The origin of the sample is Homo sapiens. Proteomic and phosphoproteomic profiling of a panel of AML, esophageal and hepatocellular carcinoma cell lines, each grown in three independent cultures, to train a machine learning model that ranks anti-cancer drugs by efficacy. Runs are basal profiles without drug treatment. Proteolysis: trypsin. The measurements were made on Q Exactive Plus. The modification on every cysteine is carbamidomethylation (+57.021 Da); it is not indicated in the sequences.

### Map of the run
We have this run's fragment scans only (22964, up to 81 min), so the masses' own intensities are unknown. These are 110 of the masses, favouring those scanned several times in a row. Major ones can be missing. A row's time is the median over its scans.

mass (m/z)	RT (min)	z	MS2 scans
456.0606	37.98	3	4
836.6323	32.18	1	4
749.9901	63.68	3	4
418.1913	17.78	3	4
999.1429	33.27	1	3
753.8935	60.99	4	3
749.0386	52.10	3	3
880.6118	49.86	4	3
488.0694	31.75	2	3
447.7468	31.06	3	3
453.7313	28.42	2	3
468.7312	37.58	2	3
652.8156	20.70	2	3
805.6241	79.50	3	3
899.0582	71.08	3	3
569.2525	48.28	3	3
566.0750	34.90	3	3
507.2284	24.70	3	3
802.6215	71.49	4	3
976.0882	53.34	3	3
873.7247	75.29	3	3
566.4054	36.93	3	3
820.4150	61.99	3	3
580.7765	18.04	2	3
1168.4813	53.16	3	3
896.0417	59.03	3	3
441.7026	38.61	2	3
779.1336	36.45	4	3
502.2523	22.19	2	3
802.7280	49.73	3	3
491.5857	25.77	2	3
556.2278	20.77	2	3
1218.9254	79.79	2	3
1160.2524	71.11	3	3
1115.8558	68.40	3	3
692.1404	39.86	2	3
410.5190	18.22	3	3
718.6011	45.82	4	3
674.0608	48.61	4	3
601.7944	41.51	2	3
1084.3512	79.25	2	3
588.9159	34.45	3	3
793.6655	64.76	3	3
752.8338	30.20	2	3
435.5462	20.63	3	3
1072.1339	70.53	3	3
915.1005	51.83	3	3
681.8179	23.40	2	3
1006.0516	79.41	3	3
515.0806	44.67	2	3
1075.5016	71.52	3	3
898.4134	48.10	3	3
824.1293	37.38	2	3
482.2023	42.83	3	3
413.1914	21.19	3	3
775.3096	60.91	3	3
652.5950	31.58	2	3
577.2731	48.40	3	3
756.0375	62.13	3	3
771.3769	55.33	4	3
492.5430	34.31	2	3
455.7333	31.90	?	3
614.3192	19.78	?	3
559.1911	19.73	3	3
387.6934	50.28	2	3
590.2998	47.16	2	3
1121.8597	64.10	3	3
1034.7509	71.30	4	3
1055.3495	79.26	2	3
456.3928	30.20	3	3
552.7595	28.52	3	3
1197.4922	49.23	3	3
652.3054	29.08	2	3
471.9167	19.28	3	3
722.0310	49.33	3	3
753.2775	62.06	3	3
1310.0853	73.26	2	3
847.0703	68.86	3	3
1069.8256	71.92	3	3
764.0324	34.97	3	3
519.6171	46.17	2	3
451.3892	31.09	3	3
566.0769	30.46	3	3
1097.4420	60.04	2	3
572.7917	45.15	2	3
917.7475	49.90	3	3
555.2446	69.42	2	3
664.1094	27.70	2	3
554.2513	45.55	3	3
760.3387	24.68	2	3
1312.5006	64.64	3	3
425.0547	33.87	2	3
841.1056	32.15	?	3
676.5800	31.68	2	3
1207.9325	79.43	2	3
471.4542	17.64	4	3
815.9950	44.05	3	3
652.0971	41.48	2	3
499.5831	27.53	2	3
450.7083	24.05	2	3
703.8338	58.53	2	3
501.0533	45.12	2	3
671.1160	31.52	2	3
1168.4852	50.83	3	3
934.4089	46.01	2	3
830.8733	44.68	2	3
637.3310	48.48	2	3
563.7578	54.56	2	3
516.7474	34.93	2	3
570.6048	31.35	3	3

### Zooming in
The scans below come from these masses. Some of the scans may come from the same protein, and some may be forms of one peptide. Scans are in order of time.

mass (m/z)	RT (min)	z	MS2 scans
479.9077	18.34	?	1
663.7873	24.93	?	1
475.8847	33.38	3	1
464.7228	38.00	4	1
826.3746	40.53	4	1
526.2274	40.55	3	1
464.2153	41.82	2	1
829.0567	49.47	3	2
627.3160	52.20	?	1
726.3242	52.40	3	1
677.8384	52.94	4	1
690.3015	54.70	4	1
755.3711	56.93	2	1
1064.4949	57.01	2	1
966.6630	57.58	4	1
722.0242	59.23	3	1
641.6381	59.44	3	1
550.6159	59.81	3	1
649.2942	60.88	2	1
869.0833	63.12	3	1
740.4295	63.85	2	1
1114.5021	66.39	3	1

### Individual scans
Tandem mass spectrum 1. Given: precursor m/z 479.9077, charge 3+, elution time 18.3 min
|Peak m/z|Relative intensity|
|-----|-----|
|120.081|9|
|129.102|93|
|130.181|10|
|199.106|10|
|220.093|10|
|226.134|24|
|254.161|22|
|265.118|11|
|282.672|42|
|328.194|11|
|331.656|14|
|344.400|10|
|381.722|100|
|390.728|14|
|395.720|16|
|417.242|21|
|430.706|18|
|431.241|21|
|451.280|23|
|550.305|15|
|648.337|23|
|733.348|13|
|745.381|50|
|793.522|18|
Best candidate: KPTS(ph)AKPSSTTPR [weak] / KPT(ph)SAKPSSTTPR [very weak]
From: Microtubule-associated protein 4 (MAP4, P27816), if the peptide is right
Explained peaks, assuming the first:
- 745.381: y7
- 648.337: y6
- 254.161: y2-H2O
- 430.706: b8-NH3++

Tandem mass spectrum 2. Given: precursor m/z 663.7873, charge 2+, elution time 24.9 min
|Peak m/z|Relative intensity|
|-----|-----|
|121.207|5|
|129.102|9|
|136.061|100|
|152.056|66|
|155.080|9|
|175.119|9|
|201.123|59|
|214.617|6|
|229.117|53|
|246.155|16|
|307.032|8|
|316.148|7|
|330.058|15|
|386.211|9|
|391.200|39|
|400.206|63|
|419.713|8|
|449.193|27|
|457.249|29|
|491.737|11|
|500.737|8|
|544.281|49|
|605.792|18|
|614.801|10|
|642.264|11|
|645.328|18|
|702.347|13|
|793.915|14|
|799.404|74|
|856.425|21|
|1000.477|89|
Best candidate: VESGGPGTSAAS(ph)AR [very strong]
From: Multiple myeloma tumor-associated protein 2 (MMTAG2, Q9BU76)
Explained peaks:
- 1000.477: y12-H3PO4
- 799.404: y9-H3PO4
- 400.206: y9-H3PO4++
- 201.123: a2
- 229.117: b2
- 544.281: y6-H3PO4
- 457.249: y5-H3PO4
- 449.193: y9++
- 856.425: y10-H3PO4
- 645.328: y7-H3PO4
- 246.155: y2
- 702.347: y8-H3PO4
- 642.264: y6
- 614.801: precursor-H3PO4++
- 155.080: GP internal
- 175.119: y1
- 386.211: y4-H3PO4
- 500.737: y12-H3PO4++
- 316.148: b3

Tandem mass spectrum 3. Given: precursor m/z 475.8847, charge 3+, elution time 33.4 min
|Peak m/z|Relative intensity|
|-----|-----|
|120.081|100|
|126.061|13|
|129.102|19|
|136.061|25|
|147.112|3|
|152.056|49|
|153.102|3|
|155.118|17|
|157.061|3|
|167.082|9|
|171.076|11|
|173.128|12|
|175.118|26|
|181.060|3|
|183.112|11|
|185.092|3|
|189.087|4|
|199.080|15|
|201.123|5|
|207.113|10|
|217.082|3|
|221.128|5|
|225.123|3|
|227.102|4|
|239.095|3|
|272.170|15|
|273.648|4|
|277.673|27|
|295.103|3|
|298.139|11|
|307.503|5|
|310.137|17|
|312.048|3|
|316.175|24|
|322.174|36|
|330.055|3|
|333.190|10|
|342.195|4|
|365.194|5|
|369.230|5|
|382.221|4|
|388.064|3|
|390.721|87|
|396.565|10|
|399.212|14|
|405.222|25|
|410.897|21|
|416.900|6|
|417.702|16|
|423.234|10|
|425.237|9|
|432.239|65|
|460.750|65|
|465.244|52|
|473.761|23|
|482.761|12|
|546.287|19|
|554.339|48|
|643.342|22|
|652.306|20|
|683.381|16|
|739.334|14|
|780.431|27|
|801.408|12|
Best candidate: ESFTT(ph)PEGPKPR [strong] / ESFT(ph)TPEGPKPR [very weak]
From: Histone RNA hairpin-binding protein (SLBP, Q14493)
Explained peaks, assuming the first:
- 120.081: imm F
- 390.721: y7++
- 432.239: y8-H3PO4++
- 554.339: y5
- 780.431: y7
- 277.673: y5++
- 175.118: y1
- 683.381: y6
- 272.170: y2
- 482.761: y9-H3PO4++
- 333.190: y6-H2O++
- 342.195: y6++
- 189.087: a2
- 217.082: b2

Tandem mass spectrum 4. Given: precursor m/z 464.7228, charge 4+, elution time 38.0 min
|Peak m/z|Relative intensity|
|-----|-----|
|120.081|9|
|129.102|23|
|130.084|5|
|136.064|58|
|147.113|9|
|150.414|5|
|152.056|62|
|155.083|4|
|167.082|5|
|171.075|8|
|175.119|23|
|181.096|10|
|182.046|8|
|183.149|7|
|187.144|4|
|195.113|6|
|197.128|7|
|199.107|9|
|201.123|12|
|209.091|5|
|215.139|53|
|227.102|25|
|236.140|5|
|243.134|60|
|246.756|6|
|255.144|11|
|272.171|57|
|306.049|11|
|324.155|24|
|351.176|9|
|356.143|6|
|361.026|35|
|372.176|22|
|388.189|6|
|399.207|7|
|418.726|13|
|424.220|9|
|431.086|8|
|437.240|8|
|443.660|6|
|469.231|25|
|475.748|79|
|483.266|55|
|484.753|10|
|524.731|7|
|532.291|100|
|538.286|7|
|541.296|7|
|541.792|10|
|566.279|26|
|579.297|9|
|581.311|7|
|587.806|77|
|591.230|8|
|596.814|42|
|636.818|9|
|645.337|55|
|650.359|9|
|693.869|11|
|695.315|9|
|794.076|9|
Best candidate: LEEPPELNRQS(ph)PNPR [very strong]
From: Interferon regulatory factor 2-binding protein 2 (IRF2BP2, Q7Z5L9)
Explained peaks:
- 532.291: y9-H3PO4++
- 475.748: y8-H3PO4++
- 243.134: b2
- 272.171: y2
- 483.266: y4
- 645.337: y11-H3PO4++
- 215.139: a2
- 596.814: y10-H3PO4++
- 566.279: b5
- 227.102: EP internal
- 469.231: b4
- 324.155: EPP internal
- 175.119: y1
- 372.176: b3
- 418.726: y7-H3PO4++
- 693.869: y12-H3PO4++
- 255.144: y2-NH3
- 695.315: b6
- 199.107: EP-CO internal
- 437.240: PPEL internal
- 524.731: y8++
- 399.207: NRQ internal
- 538.286: a5
- 356.143: EEP internal
- 195.113: PP internal
- 209.091: EP-H2O internal

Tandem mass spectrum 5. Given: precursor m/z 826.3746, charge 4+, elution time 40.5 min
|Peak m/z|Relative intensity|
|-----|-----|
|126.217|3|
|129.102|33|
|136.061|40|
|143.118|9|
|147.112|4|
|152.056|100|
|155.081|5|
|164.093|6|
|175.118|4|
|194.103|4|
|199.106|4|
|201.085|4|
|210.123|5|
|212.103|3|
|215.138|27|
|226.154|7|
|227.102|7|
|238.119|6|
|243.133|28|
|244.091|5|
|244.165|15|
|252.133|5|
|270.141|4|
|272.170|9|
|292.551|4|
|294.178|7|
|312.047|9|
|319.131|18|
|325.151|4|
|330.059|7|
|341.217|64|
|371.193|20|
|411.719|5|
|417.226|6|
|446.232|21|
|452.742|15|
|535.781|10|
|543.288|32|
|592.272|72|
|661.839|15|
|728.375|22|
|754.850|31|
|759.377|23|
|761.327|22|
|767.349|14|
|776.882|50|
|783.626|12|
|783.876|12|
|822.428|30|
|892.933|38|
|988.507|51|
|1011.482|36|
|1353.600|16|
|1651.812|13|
Best candidate: LEQPEEDKYSKPTAPAPS(ph)APPS(ph)PSAPEPPK [moderate] / LEQPEEDKYS(ph)KPTAPAPSAPPS(ph)PSAPEPPK [very weak] / LEQPEEDKYSKPT(ph)APAPSAPPS(ph)PSAPEPPK [very weak]
From: Protein AF-17 (MLLT6, P55198)
Explained peaks, assuming the first:
- 592.272: y11++
- 341.217: y3
- 988.507: y10-H3PO4
- 892.933: b16++
- 1011.482: b19-H3PO4++
- 129.102: y1-H2O
- 543.288: y11-H3PO4++
- 822.428: y8
- 243.133: b2
- 215.138: a2
- 446.232: y9-H3PO4++
- 371.193: b3
- 1353.600: y25++
- 244.165: y2
- 226.154: y2-H2O
- 227.102: PE internal
- 411.719: y8++
- 199.106: PT internal
- 147.112: y1

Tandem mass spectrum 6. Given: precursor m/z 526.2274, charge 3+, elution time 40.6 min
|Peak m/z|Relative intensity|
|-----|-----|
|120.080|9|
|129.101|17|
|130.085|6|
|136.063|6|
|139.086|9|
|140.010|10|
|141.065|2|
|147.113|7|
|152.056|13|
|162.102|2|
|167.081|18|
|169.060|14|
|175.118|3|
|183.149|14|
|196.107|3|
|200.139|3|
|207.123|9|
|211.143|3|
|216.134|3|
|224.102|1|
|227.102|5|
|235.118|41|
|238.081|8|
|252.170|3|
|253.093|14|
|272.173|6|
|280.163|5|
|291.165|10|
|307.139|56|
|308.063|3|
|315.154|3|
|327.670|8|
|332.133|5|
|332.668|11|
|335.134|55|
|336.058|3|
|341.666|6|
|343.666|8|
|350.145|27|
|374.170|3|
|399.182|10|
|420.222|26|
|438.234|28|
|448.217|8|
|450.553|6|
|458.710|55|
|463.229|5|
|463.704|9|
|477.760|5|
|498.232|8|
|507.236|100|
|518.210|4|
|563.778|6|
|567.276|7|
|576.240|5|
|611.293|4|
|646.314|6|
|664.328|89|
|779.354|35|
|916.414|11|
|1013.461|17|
Best candidate: EGS(ph)PIPHDPEFGSK [very strong]
From: Forkhead box protein K1 (FOXK1, P85037)
Explained peaks:
- 507.236: y9++
- 664.328: y6
- 458.710: y8++
- 235.118: PH internal
- 779.354: y7
- 438.234: y4
- 350.145: PHD internal
- 420.222: y4-H2O
- 129.101: y1-H2O
- 1013.461: y9
- 183.149: PI-CO internal
- 169.060: b2-H2O
- 253.093: HD internal
- 916.414: y8
- 332.668: y6++
- 291.165: y3
- 207.123: PH-CO internal
- 120.080: imm F
- 498.232: y9-H2O++
- 147.113: y1
- 567.276: y5
- 563.778: y10++
- 130.085: y1-NH3
- 646.314: y6-H2O
- 227.102: PE internal
- 576.240: PHDPE internal
- 463.229: IPHD internal
- 216.134: y2-H2O
- 211.143: PI internal
- 336.058: b3-H2O
- 374.170: PEF internal

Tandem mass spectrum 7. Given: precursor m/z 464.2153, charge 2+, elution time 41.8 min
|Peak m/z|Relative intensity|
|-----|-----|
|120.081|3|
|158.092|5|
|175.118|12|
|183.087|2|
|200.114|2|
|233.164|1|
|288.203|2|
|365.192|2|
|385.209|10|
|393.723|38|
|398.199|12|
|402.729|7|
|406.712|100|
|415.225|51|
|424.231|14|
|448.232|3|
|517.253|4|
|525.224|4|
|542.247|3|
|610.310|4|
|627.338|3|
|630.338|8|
Best candidate: AAT(ph)RCLR [weak]
From: Large ribosomal subunit protein mL62 (MRPL58, Q14197), if the peptide is right
Explained peaks:
- 415.225: precursor-H3PO4++
- 175.118: y1
- 158.092: y1-NH3
- 542.247: b5-H3PO4
- 448.232: y3
- 288.203: y2

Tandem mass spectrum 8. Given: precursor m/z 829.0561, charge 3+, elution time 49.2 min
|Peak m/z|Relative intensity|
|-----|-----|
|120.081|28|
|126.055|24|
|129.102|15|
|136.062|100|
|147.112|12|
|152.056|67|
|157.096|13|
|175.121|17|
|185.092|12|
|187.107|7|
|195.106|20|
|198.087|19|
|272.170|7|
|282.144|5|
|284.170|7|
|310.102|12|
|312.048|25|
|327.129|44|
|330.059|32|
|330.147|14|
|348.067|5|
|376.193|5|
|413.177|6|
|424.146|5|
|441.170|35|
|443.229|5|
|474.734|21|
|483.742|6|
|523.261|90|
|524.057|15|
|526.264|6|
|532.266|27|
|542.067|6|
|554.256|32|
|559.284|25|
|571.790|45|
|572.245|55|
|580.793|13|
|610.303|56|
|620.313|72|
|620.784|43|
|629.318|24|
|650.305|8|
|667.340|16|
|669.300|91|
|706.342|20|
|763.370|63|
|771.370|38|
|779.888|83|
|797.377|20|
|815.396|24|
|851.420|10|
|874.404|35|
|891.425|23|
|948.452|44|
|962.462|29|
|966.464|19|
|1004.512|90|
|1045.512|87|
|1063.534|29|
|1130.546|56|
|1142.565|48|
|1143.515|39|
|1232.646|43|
Best candidate: IPMTPTSSFVSPPPPTAS(ph)PHSNR [strong] / IPMTPTSSFVSPPPPT(ph)ASPHSNR [very weak]
From: Interferon regulatory factor 2-binding protein 2 (IRF2BP2, Q7Z5L9)
Explained peaks, assuming the first:
- 669.300: y12++
- 523.261: y10-H3PO4++
- 1045.512: y10-H3PO4
- 620.313: y12-H3PO4++
- 610.303: y5
- 1130.546: b11-H2O
- 572.245: y10++
- 1142.565: y11-H3PO4
- 571.790: y11-H3PO4++
- 948.452: y9-H3PO4
- 620.784: y11++
- 1143.515: y10
- 962.462: b9
- 120.081: imm F
- 815.396: b8
- 474.734: y9-H3PO4++
- 797.377: b8-H2O
- 175.121: y1
- 330.147: PMT internal
- 157.096: SP-CO internal
- 185.092: SP internal
- 851.420: y8-H3PO4
- 187.107: VS internal
- 376.193: y3
- 282.144: SPP internal
- 443.229: b4

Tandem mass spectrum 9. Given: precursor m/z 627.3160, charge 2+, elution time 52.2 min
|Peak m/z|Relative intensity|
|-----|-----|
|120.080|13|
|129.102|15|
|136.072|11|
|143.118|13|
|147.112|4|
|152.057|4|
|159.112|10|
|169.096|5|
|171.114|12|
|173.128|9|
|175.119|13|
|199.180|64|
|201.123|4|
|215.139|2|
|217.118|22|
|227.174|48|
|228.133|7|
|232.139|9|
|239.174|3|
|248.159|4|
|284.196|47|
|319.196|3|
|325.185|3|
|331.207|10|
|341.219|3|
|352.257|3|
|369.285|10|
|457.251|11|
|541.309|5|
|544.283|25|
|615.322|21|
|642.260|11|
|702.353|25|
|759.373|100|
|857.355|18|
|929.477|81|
Best candidate: LLGLGSASGS(ph)VGR [strong] / LLGLGSAS(ph)GSVGR [very weak]
From: Multiple myeloma tumor-associated protein 2 (MMTAG2, Q9BU76)
Explained peaks, assuming the first:
- 759.373: y9-H3PO4
- 929.477: y11-H3PO4
- 199.180: a2
- 227.174: b2
- 284.196: b3
- 544.283: y6-H3PO4
- 702.353: y8-H3PO4
- 615.322: y7-H3PO4
- 857.355: y9
- 175.119: y1
- 143.118: LG-CO internal
- 171.114: LG internal
- 457.251: y5-H3PO4
- 642.260: y6
- 331.207: y3
- 232.139: y2
- 228.133: GLG internal
- 341.219: LGLG internal

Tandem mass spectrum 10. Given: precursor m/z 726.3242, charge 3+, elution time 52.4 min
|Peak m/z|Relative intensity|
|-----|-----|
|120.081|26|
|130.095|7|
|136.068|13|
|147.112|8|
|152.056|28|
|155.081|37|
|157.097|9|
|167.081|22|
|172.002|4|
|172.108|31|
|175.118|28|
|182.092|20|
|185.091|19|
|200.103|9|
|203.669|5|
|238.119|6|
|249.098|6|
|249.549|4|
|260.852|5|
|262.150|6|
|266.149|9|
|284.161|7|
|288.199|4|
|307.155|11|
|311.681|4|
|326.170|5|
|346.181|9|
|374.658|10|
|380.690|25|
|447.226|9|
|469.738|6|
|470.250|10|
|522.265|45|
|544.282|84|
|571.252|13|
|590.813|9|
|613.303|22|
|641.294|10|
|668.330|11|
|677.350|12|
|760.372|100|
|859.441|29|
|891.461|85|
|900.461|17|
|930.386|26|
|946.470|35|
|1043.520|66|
Best candidate: QAPFRS(ph)PTAPSVFS(ph)PTGNR [strong] / QAPFRSPT(ph)APSVFS(ph)PTGNR [very weak]
From: Negative elongation factor A (NELFA, Q9H3P2)
Explained peaks, assuming the first:
- 760.372: y7-H3PO4
- 544.282: y5
- 1043.520: y10-H3PO4
- 522.265: y10-H3PO4++
- 946.470: y9-H3PO4
- 172.108: a2
- 859.441: y8-H3PO4
- 175.118: y1
- 120.081: imm F
- 380.690: y7-H3PO4++
- 167.081: PS-H2O internal
- 613.303: y6-H3PO4
- 182.092: b2-H2O
- 185.091: PS internal
- 571.252: y10++
- 307.155: y6-H3PO4++
- 200.103: b2
- 157.097: PS-CO internal
- 266.149: PSV-H2O internal
- 346.181: y3
- 447.226: y4
- 284.161: PSV internal
- 469.738: b9-H3PO4++

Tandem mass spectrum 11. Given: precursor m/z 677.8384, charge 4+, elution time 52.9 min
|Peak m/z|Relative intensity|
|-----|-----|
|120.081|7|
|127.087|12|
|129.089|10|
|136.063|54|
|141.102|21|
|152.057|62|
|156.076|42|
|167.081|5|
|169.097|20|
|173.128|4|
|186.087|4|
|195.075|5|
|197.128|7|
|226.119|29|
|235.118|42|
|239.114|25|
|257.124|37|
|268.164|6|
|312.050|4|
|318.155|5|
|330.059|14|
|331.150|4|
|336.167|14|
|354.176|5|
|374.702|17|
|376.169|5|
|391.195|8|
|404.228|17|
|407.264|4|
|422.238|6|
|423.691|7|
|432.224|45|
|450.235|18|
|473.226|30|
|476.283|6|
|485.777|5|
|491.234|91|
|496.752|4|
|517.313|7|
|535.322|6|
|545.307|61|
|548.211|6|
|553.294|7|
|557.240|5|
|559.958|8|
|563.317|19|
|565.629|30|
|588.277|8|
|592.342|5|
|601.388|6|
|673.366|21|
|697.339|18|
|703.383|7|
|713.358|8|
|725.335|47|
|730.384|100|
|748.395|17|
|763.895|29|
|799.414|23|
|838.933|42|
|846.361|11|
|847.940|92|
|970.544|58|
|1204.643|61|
Best candidate: SS(ph)PPVLQGPAPAGFSQHPGLLVPHTH [moderate] / S(ph)SPPVLQGPAPAGFSQHPGLLVPHTH [very weak]
From: Protein transport protein Sec16A (SEC16A, O15027)
Explained peaks, assuming the first:
- 847.940: y16++
- 491.234: y4
- 970.544: y9
- 156.076: y1
- 838.933: y16-H2O++
- 235.118: HP internal
- 257.124: y2
- 473.226: y4-H2O
- 565.629: y16+++
- 763.895: y14++
- 226.119: GPA internal
- 239.114: y2-H2O
- 799.414: y15++
- 141.102: PA-CO internal
- 169.097: PA internal
- 563.317: b6-H3PO4
- 450.235: b5-H3PO4
- 748.395: b8-H3PO4
- 336.167: PHT internal
- 588.277: PAGFSQ internal
- 703.383: y6
- 120.081: imm F
- 197.128: PV internal
- 268.164: PGL internal
- 535.322: PPVLQ internal
- 548.211: b5
- 485.777: y9++
- 592.342: PPVLQG internal
- 354.176: QGPA internal
- 318.155: PHT-H2O internal
- 376.169: y3-H2O
- 186.087: QG internal
- 407.264: PPVL internal

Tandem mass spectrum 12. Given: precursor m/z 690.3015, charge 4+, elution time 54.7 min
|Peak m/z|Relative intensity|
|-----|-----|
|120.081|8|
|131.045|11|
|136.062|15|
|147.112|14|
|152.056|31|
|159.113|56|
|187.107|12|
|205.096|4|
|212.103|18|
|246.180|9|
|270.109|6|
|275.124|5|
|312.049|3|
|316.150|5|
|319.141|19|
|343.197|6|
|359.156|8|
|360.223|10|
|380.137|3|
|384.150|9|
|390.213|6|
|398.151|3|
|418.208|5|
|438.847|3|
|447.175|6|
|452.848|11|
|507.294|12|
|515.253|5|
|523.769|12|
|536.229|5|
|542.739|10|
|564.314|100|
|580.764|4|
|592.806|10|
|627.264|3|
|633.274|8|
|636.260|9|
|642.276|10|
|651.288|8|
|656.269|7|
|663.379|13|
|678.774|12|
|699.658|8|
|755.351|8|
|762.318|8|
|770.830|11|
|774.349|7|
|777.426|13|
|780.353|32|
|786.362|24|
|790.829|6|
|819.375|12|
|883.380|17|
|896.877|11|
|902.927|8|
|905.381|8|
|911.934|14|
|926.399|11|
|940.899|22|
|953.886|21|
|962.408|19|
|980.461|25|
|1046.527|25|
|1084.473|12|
Best candidate: LMY(ph)EHNLQRTACN(deam)MTYGSFGGVK [weak] / LMY(ph)EHN(deam)LQRTACNMTYGSFGGVK [very weak]
From: Protein PTHB1 (BBS9, Q3SYG4), if the peptide is right
Explained peaks, assuming the first:
- 147.112: y1
- 507.294: y5
- 360.223: y4
- 246.180: y2
- 633.274: b9++
- 120.081: imm F
- 343.197: y4-NH3

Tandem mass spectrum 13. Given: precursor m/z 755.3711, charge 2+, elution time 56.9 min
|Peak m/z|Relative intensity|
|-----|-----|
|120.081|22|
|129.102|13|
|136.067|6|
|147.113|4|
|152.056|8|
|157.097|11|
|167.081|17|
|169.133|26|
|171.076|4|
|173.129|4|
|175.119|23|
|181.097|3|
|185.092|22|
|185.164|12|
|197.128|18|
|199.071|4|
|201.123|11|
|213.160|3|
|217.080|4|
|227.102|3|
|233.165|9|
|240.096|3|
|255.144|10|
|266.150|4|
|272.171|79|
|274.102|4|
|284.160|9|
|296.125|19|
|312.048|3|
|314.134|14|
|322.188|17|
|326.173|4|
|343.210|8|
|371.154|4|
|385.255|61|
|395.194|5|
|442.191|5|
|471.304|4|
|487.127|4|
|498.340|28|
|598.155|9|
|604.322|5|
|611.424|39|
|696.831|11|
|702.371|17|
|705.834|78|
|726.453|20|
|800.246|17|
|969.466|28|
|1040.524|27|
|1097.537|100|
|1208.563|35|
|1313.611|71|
Best candidate: VPSEGAY(ph)DIILPR [very strong]
From: G-protein coupled receptor family C group 5 member C (GPRC5C, Q9NQ84)
Explained peaks:
- 1097.537: y9
- 272.171: y2
- 705.834: y12++
- 1313.611: y11
- 385.255: y3
- 611.424: y5
- 1208.563: y10-H2O
- 498.340: y4
- 1040.524: y8
- 169.133: a2
- 175.119: y1
- 185.092: PS internal
- 726.453: y6
- 296.125: PSE-H2O internal
- 197.128: b2
- 167.081: PS-H2O internal
- 314.134: PSE internal
- 157.097: PS-CO internal
- 696.831: y12-H2O++
- 255.144: y2-NH3
- 284.160: b3
- 395.194: b4-H2O
- 442.191: PSEGA internal
- 266.150: b3-H2O
- 371.154: PSEG internal
- 274.102: SEG internal
- 199.071: SE-H2O internal
- 217.080: SE internal

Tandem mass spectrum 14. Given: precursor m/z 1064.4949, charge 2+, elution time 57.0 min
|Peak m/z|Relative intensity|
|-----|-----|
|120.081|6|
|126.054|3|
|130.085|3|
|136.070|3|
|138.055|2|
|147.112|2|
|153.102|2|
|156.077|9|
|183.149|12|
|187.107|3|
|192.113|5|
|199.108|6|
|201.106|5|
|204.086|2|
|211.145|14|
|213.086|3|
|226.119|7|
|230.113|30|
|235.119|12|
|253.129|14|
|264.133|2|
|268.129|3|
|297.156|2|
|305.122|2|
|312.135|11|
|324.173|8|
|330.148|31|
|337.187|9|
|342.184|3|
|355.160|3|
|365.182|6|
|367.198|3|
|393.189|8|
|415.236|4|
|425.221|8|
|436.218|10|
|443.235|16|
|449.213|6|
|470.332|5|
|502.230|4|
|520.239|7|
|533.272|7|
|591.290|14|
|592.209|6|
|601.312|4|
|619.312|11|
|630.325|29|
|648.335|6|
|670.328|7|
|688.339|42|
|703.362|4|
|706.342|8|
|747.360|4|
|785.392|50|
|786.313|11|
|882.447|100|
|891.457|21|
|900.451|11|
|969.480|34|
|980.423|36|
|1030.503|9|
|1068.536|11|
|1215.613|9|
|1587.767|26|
Best candidate: IPMTPTSSFVSPPPPTAS(ph)PH [strong]
From: Interferon regulatory factor 2-binding protein 2 (IRF2BP2, Q7Z5L9)
Explained peaks:
- 882.447: y9-H3PO4
- 785.392: y8-H3PO4
- 688.339: y7-H3PO4
- 980.423: y9
- 969.480: y10-H3PO4
- 330.148: PMT internal
- 1587.767: y16-H3PO4
- 443.235: b4
- 253.129: y2
- 591.290: y6-H3PO4
- 211.145: b2
- 235.119: y2-H2O
- 183.149: a2
- 619.312: PTSSFV internal
- 312.135: PMT-H2O internal
- 786.313: y7
- 1068.536: y11-H3PO4
- 1215.613: y12-H3PO4
- 156.077: y1
- 324.173: b3-H2O
- 393.189: y4-H3PO4
- 425.221: b4-H2O
- 520.239: PTSSF internal
- 199.108: TP internal
- 592.209: y5
- 120.081: imm F
- 415.236: a4
- 342.184: b3
- 187.107: VS internal
- 367.198: PPTA internal

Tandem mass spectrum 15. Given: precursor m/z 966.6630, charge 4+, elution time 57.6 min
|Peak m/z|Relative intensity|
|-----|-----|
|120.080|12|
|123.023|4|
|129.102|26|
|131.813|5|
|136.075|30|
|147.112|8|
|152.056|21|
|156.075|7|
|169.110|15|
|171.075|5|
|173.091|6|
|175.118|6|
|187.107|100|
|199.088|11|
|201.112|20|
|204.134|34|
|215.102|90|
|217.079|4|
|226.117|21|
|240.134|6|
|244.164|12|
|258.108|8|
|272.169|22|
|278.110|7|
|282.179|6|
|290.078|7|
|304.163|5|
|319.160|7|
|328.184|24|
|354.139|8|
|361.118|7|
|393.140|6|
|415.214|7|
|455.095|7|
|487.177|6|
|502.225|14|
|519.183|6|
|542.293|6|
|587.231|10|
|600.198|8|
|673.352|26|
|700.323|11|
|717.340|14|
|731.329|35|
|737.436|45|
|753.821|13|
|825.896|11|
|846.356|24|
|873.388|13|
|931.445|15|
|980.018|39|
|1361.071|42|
Best candidate: DVISNTSDVIGTCEAADVAQKVDEDSAEDTQS(ph)NDGK [strong]
From: STE20-like serine/threonine-protein kinase (SLK, Q9H2G2)
Explained peaks:
- 187.107: a2
- 215.102: b2
- 731.329: y7-H3PO4
- 204.134: y2
- 129.102: y1-H2O
- 328.184: b3
- 846.356: y8-H3PO4
- 931.445: b9
- 502.225: y5-H3PO4
- 717.340: b7
- 700.323: b7-NH3
- 600.198: y5
- 258.108: AAD internal
- 147.112: y1
- 361.118: CEA internal
- 415.214: b4
- 319.160: y3
- 290.078: CE internal
- 217.079: DT internal

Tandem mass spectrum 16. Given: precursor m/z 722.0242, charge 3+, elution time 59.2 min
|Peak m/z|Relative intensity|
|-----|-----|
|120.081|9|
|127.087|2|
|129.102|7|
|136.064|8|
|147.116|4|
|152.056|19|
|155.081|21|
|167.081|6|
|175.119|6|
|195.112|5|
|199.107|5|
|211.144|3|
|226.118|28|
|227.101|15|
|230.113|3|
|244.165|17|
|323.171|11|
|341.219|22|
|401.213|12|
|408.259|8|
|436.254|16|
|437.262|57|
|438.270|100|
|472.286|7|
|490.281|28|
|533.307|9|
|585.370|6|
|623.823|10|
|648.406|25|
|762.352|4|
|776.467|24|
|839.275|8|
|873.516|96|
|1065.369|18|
Best candidate: ATGDTS(ph)PEPELLPGAPLPPPK [moderate] / AT(ph)GDTSPEPELLPGAPLPPPK [very weak] / ATGDT(ph)SPEPELLPGAPLPPPK [very weak]
From: Eukaryotic translation initiation factor 3 subunit G (EIF3G, O75821)
Explained peaks, assuming the first:
- 438.270: y4
- 873.516: y9
- 437.262: y9++
- 226.118: PGA internal
- 648.406: y6
- 776.467: y8
- 341.219: y3
- 155.081: b2-H2O
- 1065.369: b10
- 244.165: y2
- 436.254: PGAPL internal
- 227.101: PE internal
- 323.171: PGAP internal
- 533.307: PGAPLP internal
- 839.275: b8
- 129.102: y1-H2O
- 199.107: PE-CO internal
- 195.112: PP internal
- 230.113: b3
- 211.144: LP internal

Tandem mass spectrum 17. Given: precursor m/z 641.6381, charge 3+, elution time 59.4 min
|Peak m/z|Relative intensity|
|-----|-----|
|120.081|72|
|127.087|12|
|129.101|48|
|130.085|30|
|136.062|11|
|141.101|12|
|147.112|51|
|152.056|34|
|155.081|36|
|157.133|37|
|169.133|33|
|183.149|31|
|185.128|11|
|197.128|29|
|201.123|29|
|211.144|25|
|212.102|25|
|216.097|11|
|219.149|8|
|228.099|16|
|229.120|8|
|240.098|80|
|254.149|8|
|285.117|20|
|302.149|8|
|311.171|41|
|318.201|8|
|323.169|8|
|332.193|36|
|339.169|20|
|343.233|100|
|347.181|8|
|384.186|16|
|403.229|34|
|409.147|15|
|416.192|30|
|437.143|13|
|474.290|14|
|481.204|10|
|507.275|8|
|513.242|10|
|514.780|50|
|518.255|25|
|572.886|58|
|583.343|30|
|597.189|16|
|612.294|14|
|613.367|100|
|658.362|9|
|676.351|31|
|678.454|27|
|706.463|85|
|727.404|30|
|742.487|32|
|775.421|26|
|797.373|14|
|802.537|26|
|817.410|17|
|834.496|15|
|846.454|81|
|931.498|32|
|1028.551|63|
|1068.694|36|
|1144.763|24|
Best candidate: SQS(ph)VDINAPGFNPLAGAGK [moderate] / S(ph)QSVDINAPGFNPLAGAGK [very weak]
From: Oxidation resistance protein 1 (OXR1, Q8N573)
Explained peaks, assuming the first:
- 613.367: y7
- 120.081: imm F
- 1028.551: y11
- 147.112: y1
- 514.780: y11++
- 129.101: y1-H2O
- 332.193: y4
- 403.229: y5
- 931.498: y10
- 727.404: y8
- 130.085: y1-NH3
- 416.192: PGFN internal
- 285.117: b3-H3PO4
- 597.189: b5
- 384.186: b4-H3PO4
- 612.294: b6-H3PO4
- 797.373: b8-H3PO4
- 216.097: b2
- 513.242: PGFNP internal
- 302.149: PGF internal

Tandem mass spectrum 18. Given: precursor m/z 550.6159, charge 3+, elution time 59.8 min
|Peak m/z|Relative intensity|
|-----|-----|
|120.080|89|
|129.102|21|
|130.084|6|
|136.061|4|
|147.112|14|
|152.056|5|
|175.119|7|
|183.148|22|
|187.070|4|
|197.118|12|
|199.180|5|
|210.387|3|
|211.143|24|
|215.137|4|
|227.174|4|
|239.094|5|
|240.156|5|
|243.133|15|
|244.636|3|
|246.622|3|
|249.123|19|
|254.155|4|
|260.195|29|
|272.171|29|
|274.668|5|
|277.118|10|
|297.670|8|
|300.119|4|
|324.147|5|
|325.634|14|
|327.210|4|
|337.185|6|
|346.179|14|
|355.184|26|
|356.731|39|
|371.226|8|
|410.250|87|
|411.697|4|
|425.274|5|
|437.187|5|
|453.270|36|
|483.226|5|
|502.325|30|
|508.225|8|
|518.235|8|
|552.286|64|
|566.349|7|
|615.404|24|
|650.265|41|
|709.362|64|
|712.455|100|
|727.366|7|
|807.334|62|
Best candidate: GRLT(ph)PSDMPLLELK [very strong]
From: Activating signal cointegrator 1 complex subunit 2 (ASCC2, Q9H1I8)
Explained peaks:
- 712.455: y6
- 410.250: b4-H3PO4
- 709.362: b7-H3PO4
- 807.334: b7
- 356.731: y6++
- 453.270: PLLE internal
- 502.325: y4
- 260.195: y2
- 355.184: b7-H3PO4++
- 615.404: y5
- 211.143: PL internal
- 183.148: PL-CO internal
- 129.102: y1-H2O
- 243.133: LE internal
- 147.112: y1
- 371.226: y3-H2O
- 508.225: b4
- 297.670: b6-H3PO4++
- 566.349: PLLEL internal
- 130.084: y1-NH3
- 199.180: LL-CO internal
- 227.174: LL internal
- 300.119: PSD internal
- 254.155: b5-H3PO4++
- 215.137: LE-CO internal
- 327.210: b3

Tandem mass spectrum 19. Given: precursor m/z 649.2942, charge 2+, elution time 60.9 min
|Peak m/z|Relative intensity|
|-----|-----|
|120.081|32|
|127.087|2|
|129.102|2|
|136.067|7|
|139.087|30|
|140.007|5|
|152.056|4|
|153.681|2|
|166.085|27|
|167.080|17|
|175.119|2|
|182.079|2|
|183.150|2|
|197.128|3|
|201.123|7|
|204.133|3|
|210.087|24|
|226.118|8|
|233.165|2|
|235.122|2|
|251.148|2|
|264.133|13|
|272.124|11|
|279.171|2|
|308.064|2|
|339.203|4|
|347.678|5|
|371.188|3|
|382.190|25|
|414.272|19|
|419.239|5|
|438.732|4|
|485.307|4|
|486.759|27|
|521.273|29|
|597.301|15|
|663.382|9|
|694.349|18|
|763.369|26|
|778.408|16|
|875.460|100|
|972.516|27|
Best candidate: ASS(ph)PPDRIDIF [strong] / AS(ph)SPPDRIDIF [very weak]
From: Arginine and glutamate-rich protein 1 (ARGLU1, Q9NWB6)
Explained peaks, assuming the first:
- 875.460: y7
- 120.081: imm F
- 521.273: y9-H3PO4++
- 486.759: y8++
- 972.516: y8
- 166.085: y1
- 694.349: PPDRID internal
- 778.408: y6
- 597.301: PDRID internal
- 663.382: y5
- 279.171: y2
- 308.064: b3-H2O

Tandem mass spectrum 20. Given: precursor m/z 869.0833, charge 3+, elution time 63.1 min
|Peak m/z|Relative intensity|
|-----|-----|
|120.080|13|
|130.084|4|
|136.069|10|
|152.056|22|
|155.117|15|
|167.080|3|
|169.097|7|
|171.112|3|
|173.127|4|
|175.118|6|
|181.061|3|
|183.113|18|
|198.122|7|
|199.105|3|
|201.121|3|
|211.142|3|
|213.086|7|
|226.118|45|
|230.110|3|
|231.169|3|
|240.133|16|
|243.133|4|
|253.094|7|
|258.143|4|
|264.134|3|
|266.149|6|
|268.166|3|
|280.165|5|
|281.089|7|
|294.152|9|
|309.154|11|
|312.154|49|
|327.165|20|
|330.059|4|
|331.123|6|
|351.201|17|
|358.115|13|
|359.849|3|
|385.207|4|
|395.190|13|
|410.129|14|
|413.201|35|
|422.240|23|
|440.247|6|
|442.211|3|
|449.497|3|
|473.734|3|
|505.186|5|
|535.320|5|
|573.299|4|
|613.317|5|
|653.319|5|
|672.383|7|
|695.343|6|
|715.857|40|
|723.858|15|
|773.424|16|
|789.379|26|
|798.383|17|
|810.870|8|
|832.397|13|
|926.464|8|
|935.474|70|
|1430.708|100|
Best candidate: S(ph)LETPQPAASLPDNTMVTHLFQK [strong]
From: Serine/threonine-protein phosphatase 6 regulatory subunit 2 (PPP6R2, O75170)
Explained peaks:
- 1430.708: y12
- 935.474: y17++
- 312.154: b3-H3PO4
- 226.118: PQ internal
- 715.857: y12++
- 413.201: b4-H3PO4
- 422.240: y3
- 327.165: TPQ internal
- 183.113: b2-H3PO4
- 773.424: y6
- 240.133: PAA internal
- 410.129: b3
- 120.080: imm F
- 309.154: TPQ-H2O internal
- 926.464: y17-H2O++
- 198.122: PQ-CO internal
- 213.086: PD internal
- 169.097: PA internal
- 281.089: b2
- 672.383: y5
- 253.094: a2
- 440.247: PAASL internal
- 331.123: DNT internal
- 535.320: y4
- 243.133: LE internal
- 258.143: y2-NH3
- 173.127: SL-CO internal
- 130.084: y1-NH3
- 201.121: SL internal
- 268.166: y4++
- 211.142: LP internal

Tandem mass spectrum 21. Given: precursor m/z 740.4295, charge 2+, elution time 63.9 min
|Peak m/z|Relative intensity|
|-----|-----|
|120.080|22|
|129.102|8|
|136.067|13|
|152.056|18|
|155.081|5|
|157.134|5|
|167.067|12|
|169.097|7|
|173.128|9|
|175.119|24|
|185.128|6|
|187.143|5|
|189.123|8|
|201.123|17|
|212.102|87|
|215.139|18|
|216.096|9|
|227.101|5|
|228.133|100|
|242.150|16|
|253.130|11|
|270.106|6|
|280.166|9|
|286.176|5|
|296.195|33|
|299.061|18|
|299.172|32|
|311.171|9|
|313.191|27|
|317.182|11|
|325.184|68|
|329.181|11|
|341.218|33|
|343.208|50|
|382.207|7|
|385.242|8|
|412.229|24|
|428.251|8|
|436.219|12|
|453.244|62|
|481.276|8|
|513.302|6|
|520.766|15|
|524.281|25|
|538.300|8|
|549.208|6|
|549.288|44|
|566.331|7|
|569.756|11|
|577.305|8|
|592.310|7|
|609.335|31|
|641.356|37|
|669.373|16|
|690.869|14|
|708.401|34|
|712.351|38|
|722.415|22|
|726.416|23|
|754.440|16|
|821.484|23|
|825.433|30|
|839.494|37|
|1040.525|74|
Best candidate: unassigned

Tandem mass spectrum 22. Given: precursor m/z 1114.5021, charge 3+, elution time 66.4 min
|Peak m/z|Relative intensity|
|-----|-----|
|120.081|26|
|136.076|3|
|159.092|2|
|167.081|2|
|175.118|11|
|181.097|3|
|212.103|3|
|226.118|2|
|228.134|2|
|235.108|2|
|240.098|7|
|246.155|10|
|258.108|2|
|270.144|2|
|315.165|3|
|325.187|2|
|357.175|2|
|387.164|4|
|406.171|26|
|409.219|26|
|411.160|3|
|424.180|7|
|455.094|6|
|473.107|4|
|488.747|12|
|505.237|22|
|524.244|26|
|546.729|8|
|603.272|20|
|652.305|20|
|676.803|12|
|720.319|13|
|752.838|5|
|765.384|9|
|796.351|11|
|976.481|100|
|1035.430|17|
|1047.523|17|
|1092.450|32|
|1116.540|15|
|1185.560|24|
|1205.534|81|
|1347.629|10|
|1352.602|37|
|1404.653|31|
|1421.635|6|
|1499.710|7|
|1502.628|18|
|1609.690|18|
Best candidate: (pyro)-QNPTVGSHCAGLFSTSVLGGSSS(ph)APNLQDYAR [moderate] / (pyro)-QNPTVGSHCAGLFSTSVLGGS(ph)SSAPNLQDYAR [very weak] / (pyro)-QNPTVGSHCAGLFSTSVLGGSS(ph)SAPNLQDYAR [very weak]
From: Inositol hexakisphosphate and diphosphoinositol-pentakisphosphate kinase 2 (PPIP5K2, O43314)
Explained peaks, assuming the first:
- 976.481: y8
- 1205.534: b12
- 1352.602: b13
- 1092.450: b11
- 1404.653: y14-H3PO4
- 409.219: y3
- 120.081: imm F
- 406.171: b4-H2O
- 524.244: y4
- 505.237: b5-H2O
- 603.272: b12++
- 652.305: y5
- 1609.690: b16-H2O
- 1502.628: y14
- 1047.523: y9
- 1035.430: b10
- 1116.540: y10-H3PO4
- 720.319: b14++
- 488.747: y8++
- 676.803: b13++
- 175.118: y1
- 246.155: y2
- 1347.629: y13-H3PO4
- 765.384: y6
- 546.729: b11++
- 424.180: b4
- 1421.635: b14-H2O
- 315.165: LGGS internal
- 212.103: NP internal
- 136.076: imm Y
- 228.134: NL internal
- 235.108: FS internal
- 357.175: LQD internal
- 325.187: PNL internal

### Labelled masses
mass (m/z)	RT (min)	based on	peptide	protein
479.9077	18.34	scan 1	KPTS(ph)AKPSSTTPR (only a guess)	MAP4, if the peptide is right
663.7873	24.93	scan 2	VESGGPGTSAAS(ph)AR	MMTAG2
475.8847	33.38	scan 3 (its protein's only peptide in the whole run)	ESFTT(ph)PEGPKPR (site uncertain)	SLBP (rests on one peptide)
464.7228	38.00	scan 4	LEEPPELNRQS(ph)PNPR	IRF2BP2
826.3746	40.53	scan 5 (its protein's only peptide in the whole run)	LEQPEEDKYSKPTAPAPS(ph)APPS(ph)PSAPEPPK (site uncertain)	MLLT6 (rests on one peptide)
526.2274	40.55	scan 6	EGS(ph)PIPHDPEFGSK	FOXK1
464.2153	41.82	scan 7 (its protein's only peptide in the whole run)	AAT(ph)RCLR (uncertain)	MRPL58, if the peptide is right (rests on one peptide)
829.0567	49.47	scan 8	IPMTPTSSFVSPPPPTAS(ph)PHSNR (site uncertain)	IRF2BP2
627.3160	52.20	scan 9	LLGLGSASGS(ph)VGR (site uncertain)	MMTAG2
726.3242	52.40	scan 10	QAPFRS(ph)PTAPSVFS(ph)PTGNR (site uncertain)	NELFA
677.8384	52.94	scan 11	SS(ph)PPVLQGPAPAGFSQHPGLLVPHTH (site uncertain)	SEC16A
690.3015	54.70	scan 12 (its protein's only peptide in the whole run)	LMY(ph)EHNLQRTACN(deam)MTYGSFGGVK (only a guess)	BBS9, if the peptide is right (rests on one peptide)
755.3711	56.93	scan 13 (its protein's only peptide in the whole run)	VPSEGAY(ph)DIILPR	GPRC5C (rests on one peptide)
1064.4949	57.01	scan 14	IPMTPTSSFVSPPPPTAS(ph)PH	IRF2BP2
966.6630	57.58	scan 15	DVISNTSDVIGTCEAADVAQKVDEDSAEDTQS(ph)NDGK	SLK
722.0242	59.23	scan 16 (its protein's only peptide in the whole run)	ATGDTS(ph)PEPELLPGAPLPPPK (site uncertain)	EIF3G (rests on one peptide)
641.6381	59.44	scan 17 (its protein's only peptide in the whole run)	SQS(ph)VDINAPGFNPLAGAGK (site uncertain)	OXR1 (rests on one peptide)
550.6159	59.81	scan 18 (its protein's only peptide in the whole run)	GRLT(ph)PSDMPLLELK	ASCC2 (rests on one peptide)
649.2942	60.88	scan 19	ASS(ph)PPDRIDIF (site uncertain)	ARGLU1
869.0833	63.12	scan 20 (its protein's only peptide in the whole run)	S(ph)LETPQPAASLPDNTMVTHLFQK	PPP6R2 (rests on one peptide)
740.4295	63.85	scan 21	no label	-
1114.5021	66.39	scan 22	(pyro)-QNPTVGSHCAGLFSTSVLGGSSS(ph)APNLQDYAR (site uncertain)	PPIP5K2

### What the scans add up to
- Scans 2 and 9: 2 peptides of Multiple myeloma tumor-associated protein 2 (MMTAG2, Q9BU76). These scans cover residues 118-130 and 153-166 of its 263 residues.
- Scans 4, 8 and 14: 3 peptides of Interferon regulatory factor 2-binding protein 2 (IRF2BP2, Q7Z5L9). These scans cover residues 165-179 and 389-411 of its 587 residues.